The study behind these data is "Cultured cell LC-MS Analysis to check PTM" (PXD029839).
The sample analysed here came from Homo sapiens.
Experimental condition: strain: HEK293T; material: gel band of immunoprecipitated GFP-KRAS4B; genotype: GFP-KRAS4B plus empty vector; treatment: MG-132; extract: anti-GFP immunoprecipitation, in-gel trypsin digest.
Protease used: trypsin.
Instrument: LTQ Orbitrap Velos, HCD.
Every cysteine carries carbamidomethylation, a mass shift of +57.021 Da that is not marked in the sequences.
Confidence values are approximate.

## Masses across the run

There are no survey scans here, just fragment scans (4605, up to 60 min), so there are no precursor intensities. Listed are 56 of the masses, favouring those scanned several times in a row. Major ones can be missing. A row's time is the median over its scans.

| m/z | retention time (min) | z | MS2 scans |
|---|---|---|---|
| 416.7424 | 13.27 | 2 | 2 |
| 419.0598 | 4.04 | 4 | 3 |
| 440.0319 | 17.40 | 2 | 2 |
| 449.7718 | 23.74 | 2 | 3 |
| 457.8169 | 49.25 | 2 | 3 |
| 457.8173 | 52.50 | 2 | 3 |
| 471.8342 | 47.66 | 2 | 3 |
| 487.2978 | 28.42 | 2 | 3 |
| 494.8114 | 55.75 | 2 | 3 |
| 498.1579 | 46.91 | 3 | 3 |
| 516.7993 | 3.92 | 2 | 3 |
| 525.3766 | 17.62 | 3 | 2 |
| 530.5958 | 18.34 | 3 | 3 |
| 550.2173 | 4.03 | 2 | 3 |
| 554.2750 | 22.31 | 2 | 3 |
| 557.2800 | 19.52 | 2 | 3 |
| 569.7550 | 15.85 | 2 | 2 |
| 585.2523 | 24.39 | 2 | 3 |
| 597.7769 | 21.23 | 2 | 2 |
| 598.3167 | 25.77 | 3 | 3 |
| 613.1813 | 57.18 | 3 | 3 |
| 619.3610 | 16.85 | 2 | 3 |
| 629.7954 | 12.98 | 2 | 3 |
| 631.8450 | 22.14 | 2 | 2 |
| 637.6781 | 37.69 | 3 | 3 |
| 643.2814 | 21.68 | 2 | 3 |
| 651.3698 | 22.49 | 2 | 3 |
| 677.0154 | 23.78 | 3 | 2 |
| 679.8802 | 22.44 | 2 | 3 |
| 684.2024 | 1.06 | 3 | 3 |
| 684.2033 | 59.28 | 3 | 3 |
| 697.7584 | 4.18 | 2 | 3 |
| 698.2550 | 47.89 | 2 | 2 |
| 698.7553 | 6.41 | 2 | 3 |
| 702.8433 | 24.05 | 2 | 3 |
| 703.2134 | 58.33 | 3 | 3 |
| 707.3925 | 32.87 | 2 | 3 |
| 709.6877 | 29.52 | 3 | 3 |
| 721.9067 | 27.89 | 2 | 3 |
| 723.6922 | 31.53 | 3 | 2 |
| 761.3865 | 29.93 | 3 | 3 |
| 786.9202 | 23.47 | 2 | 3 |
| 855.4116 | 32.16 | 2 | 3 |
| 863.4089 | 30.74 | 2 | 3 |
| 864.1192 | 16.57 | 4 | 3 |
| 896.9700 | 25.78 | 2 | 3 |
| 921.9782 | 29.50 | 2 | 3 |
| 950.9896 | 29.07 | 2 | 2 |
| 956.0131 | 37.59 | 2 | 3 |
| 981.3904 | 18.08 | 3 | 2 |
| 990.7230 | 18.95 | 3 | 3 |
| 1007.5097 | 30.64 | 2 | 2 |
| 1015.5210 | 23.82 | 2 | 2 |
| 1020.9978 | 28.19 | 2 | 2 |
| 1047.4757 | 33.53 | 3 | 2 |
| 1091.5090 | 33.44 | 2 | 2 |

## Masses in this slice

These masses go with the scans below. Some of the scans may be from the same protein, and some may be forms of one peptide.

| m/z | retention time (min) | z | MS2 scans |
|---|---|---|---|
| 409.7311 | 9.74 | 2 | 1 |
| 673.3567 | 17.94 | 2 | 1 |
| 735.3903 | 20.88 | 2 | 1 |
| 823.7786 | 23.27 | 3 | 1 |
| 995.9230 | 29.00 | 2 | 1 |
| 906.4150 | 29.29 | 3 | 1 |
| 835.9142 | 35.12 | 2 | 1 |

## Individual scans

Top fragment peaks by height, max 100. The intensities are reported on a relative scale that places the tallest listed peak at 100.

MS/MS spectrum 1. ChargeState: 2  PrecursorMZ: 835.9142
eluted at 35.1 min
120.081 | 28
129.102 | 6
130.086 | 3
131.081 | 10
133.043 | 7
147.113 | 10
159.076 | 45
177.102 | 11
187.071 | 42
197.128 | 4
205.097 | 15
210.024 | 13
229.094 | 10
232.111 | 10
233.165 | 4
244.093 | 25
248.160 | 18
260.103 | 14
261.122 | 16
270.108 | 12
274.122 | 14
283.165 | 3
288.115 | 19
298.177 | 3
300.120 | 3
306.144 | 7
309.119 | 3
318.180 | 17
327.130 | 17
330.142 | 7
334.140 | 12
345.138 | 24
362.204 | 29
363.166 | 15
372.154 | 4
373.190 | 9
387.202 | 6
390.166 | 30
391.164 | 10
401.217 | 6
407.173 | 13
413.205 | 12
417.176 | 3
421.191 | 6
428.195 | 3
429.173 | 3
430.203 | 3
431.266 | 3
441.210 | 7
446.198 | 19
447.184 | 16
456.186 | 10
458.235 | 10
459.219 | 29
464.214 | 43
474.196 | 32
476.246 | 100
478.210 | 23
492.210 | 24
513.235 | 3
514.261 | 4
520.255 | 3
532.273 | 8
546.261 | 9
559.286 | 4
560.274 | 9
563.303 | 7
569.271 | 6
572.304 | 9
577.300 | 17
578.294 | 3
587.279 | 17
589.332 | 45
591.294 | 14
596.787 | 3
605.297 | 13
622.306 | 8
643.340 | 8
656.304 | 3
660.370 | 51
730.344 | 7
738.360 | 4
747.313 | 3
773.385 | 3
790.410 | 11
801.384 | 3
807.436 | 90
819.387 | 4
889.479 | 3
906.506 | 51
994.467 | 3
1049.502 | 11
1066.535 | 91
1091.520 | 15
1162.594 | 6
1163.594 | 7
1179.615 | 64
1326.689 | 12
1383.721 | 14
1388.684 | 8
What it could be:
* TGEGFLCVFAINNTK: 99%
Peak assignments:
ion	m/z
y1	147.113
y2	248.160
y3	362.204
y4	476.246
y5	589.332
y6	660.370
y7	807.436
y8	906.506
y9	1066.535
y10	1179.615
y11	1326.689
y12	1383.721
b2	159.076
b3	288.115
b4	345.138
b5	492.210
b6	605.297
y1-H2O	129.102
y1-NH3	130.086
y4-H2O	458.235
y4-NH3	459.219
y5-NH3	572.304
y6-NH3	643.340
y7-NH3	790.410
y8-NH3	889.479
y9-NH3	1049.502
y10-NH3	1162.594
b3-H2O	270.108
b4-H2O	327.130
b5-H2O	474.196
b6-H2O	587.279
b7-H2O	747.313
a2	131.081
a5	464.214
a6	577.300
GF-CO internal	177.102
GE internal	187.071
GF internal	205.097
NN internal	229.094
GEG internal	244.093
LC internal	274.122
GFL internal	318.180
NNT internal	330.142
EGF internal	334.140
LCV internal	373.190
GEGF internal	391.164
CVF internal	407.173
FLC internal	421.191
VFAI internal	431.266
GFLC internal	478.210
FLCV internal	520.255
immonium F	120.081
immonium C(cam)	133.043
y10-NH3 iso1	1163.594

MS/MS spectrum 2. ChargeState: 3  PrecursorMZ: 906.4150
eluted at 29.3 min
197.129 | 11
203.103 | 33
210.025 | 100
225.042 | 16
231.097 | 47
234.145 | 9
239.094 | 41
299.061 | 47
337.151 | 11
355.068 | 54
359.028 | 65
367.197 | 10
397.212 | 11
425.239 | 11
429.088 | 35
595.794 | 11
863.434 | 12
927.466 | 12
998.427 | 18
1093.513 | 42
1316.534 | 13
What it could be:
* TELNYKNTEPVLDSDGSYFM(ox)YSK: 90%
Peak assignments:
ion	m/z
y2	234.145
y3	397.212
y8	998.427
b2	231.097
b7	863.434
b9	1093.513
b10²⁺	595.794
y5-H2O²⁺	337.151
a2	203.103
PVLD internal	425.239

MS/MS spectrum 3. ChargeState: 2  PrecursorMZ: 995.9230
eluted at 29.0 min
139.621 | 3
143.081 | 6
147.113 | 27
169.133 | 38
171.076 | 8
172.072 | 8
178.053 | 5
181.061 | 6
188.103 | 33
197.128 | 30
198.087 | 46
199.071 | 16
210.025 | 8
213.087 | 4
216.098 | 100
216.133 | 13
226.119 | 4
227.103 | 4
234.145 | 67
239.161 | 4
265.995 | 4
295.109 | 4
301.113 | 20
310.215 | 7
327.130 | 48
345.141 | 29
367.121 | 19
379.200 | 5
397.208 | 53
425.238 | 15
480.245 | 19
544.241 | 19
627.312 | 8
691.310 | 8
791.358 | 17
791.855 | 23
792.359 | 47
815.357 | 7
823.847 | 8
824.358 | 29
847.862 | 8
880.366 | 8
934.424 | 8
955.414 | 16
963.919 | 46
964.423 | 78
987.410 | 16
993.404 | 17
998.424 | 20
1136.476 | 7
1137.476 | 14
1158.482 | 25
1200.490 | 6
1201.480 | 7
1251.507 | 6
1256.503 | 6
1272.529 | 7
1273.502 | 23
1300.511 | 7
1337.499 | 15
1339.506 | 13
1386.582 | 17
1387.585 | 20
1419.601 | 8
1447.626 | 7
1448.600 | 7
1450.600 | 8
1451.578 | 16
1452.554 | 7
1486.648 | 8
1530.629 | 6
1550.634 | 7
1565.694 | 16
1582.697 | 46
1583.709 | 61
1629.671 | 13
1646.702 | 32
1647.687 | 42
Compared with scan 2, this peptide measures about 726.39 Da lighter. Recurring here: that scan's y2, y3 and y8.
What it could be:
* NTEPVLDSDGSYFM(ox)YSK plus a sodium ion in place of a proton (+21.982 Da), site not determined: 90%
Peak assignments:
ion	m/z
y1	147.113
y2	234.145
y3	397.208
y4	544.241
y5	691.310
y8	998.424
y10	1200.490
y11	1337.499
y12	1450.600
y14	1646.702
y14²⁺	823.847
b2	216.098
b3	345.141
b7	791.358
b9	993.404
b11	1137.476
b12	1300.511
b13	1447.626
y2-H2O	216.133
y3-H2O	379.200
y4-CH4SO	480.245
y5-CH4SO	627.312
y8-CH4SO	934.424
y11-CH4SO	1273.502
y12-CH4SO	1386.582
y14-CH4SO	1582.697
y14-NH3	1629.671
y14-CH4SO²⁺	791.855
y14-NH3²⁺	815.357
b2-H2O	198.087
b2-NH3	199.071
b3-H2O	327.130
b14-CH4SO	1530.629
a2	188.103
a12	1272.529
a13	1419.601
parent-CH4SO²⁺	963.919
parent-NH3²⁺	987.410
PV-CO internal	169.133
PV internal	197.128
EP internal	227.103
FM(ox) internal	295.109
PVL internal	310.215
parent-CH4SO²⁺ iso1	964.423
y12-CH4SO iso1	1387.585
y14-CH4SO iso1	1583.709

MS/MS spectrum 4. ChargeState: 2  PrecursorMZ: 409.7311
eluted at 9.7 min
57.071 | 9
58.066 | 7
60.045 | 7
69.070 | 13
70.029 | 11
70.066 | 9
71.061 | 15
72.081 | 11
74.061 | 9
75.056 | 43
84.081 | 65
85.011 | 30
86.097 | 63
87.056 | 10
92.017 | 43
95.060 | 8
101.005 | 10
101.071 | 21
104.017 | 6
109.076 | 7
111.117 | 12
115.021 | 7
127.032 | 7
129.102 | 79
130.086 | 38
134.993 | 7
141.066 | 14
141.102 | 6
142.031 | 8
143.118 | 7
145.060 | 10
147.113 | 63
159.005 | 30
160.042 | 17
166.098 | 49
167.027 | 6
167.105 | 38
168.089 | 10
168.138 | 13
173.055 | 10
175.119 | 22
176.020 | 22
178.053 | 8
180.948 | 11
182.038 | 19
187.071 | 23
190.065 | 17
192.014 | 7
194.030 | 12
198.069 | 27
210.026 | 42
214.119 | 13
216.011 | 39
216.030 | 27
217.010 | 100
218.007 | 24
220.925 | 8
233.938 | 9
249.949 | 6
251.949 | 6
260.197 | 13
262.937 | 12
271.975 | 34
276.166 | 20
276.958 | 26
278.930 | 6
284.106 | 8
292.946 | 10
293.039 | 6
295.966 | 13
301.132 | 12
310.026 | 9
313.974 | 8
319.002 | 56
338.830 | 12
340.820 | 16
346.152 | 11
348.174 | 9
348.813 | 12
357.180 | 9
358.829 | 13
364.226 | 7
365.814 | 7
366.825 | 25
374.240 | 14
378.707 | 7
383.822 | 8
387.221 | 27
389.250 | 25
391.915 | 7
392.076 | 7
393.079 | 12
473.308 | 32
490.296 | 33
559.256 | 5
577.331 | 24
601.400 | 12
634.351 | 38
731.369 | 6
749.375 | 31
What it could be:
* KANMNLK: 75%
Peak assignments:
ion	m/z
y1	147.113
y2	260.197
y3	374.240
b5	559.256
y1-H2O	129.102
y1-NH3	130.086
immonium K-NH3	84.081
immonium L/I	86.097
immonium N	87.056

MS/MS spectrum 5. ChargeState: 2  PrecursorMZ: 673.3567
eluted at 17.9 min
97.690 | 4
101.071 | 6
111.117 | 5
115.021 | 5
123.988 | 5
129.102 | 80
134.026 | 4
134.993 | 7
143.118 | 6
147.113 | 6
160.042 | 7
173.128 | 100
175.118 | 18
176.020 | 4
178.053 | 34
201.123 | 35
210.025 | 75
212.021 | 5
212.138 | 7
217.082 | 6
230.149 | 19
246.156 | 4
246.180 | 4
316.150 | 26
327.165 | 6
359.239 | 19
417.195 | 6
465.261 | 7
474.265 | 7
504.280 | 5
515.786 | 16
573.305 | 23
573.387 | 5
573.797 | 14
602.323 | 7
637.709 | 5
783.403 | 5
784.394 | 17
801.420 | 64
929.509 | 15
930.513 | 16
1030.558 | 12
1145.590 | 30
What it could be:
* TVDTKQAQDLAR: 99%
Peak assignments:
ion	m/z
y1	175.118
y2	246.156
y3	359.239
y4	474.265
y5	602.323
y7	801.420
y8	929.509
y8²⁺	465.261
y9	1030.558
y9²⁺	515.786
y10	1145.590
y10²⁺	573.305
b2	201.123
b3	316.150
b4	417.195
y7-H2O	783.403
y7-NH3	784.394
a2	173.128
TK-H2O internal	212.138
DT internal	217.082
TK internal	230.149
immonium Q	101.071
y8 iso1	930.513

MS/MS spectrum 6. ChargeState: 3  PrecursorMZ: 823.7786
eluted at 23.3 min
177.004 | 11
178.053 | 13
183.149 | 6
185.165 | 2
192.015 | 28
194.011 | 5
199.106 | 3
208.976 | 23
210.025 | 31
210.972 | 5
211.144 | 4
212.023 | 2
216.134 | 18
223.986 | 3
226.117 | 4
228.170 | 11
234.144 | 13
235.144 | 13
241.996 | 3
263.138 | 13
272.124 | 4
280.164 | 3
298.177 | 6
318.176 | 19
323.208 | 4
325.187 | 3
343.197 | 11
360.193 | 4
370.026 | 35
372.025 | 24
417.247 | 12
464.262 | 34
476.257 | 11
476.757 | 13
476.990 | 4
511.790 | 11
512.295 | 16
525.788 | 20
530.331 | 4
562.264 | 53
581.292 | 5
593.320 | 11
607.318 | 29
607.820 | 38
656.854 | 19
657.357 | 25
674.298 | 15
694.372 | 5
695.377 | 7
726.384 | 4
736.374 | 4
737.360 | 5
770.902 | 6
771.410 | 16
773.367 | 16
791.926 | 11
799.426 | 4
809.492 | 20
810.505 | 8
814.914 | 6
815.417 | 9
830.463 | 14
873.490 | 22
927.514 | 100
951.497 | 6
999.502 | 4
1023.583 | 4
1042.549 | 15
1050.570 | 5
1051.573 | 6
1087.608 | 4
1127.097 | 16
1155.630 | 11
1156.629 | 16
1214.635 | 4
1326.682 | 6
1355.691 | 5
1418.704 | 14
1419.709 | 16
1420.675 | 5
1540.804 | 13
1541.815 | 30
What it could be: no reliable match

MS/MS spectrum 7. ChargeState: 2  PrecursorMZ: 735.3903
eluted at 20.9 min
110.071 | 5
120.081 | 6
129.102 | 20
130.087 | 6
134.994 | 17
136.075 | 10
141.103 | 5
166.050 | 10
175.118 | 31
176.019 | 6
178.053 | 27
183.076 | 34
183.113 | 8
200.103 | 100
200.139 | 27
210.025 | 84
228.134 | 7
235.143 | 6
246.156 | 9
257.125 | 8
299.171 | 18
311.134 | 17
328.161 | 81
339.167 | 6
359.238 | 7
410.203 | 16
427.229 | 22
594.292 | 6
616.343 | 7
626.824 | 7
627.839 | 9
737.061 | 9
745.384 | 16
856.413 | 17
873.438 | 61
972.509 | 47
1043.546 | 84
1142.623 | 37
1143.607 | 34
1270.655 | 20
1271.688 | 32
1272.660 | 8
What it could be:
* AQQVAVQEQEIAR: 99%
Peak assignments:
ion	m/z
y1	175.118
y2	246.156
y3	359.238
y5	616.343
y6	745.384
y7	873.438
y8	972.509
y9	1043.546
y10	1142.623
y11	1270.655
b2	200.103
b3	328.161
b4	427.229
y7-NH3	856.413
y11-H2O²⁺	626.824
b2-NH3	183.076
b3-NH3	311.134
b4-NH3	410.203
QV-CO internal	200.139
QV internal	228.134
QQ internal	257.125
QVA internal	299.171

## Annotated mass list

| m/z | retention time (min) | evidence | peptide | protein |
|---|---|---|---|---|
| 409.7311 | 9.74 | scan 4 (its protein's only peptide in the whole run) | KANMNLK (uncertain) | SP140L, if the peptide is right (rests on one peptide) |
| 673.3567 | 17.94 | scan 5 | TVDTKQAQDLAR | KRAS |
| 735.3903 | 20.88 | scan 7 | AQQVAVQEQEIAR | FLOT1 |
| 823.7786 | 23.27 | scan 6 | no label | - |
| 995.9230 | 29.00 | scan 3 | NTEPVLDSDGSYFM(ox)YSK + a sodium ion in place of a proton (+21.982 Da) (site open) | - |
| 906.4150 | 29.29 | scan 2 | TELNYKNTEPVLDSDGSYFM(ox)YSK | - |
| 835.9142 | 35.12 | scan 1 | TGEGFLCVFAINNTK | KRAS (or a close relative) |

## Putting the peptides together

- Scans 1 and 5: 2 peptides of GTPase KRas (KRAS, P01116). These scans cover residues 74-88 and 124-135 of its 189 residues. 1 of the peptides could also come from a close relative.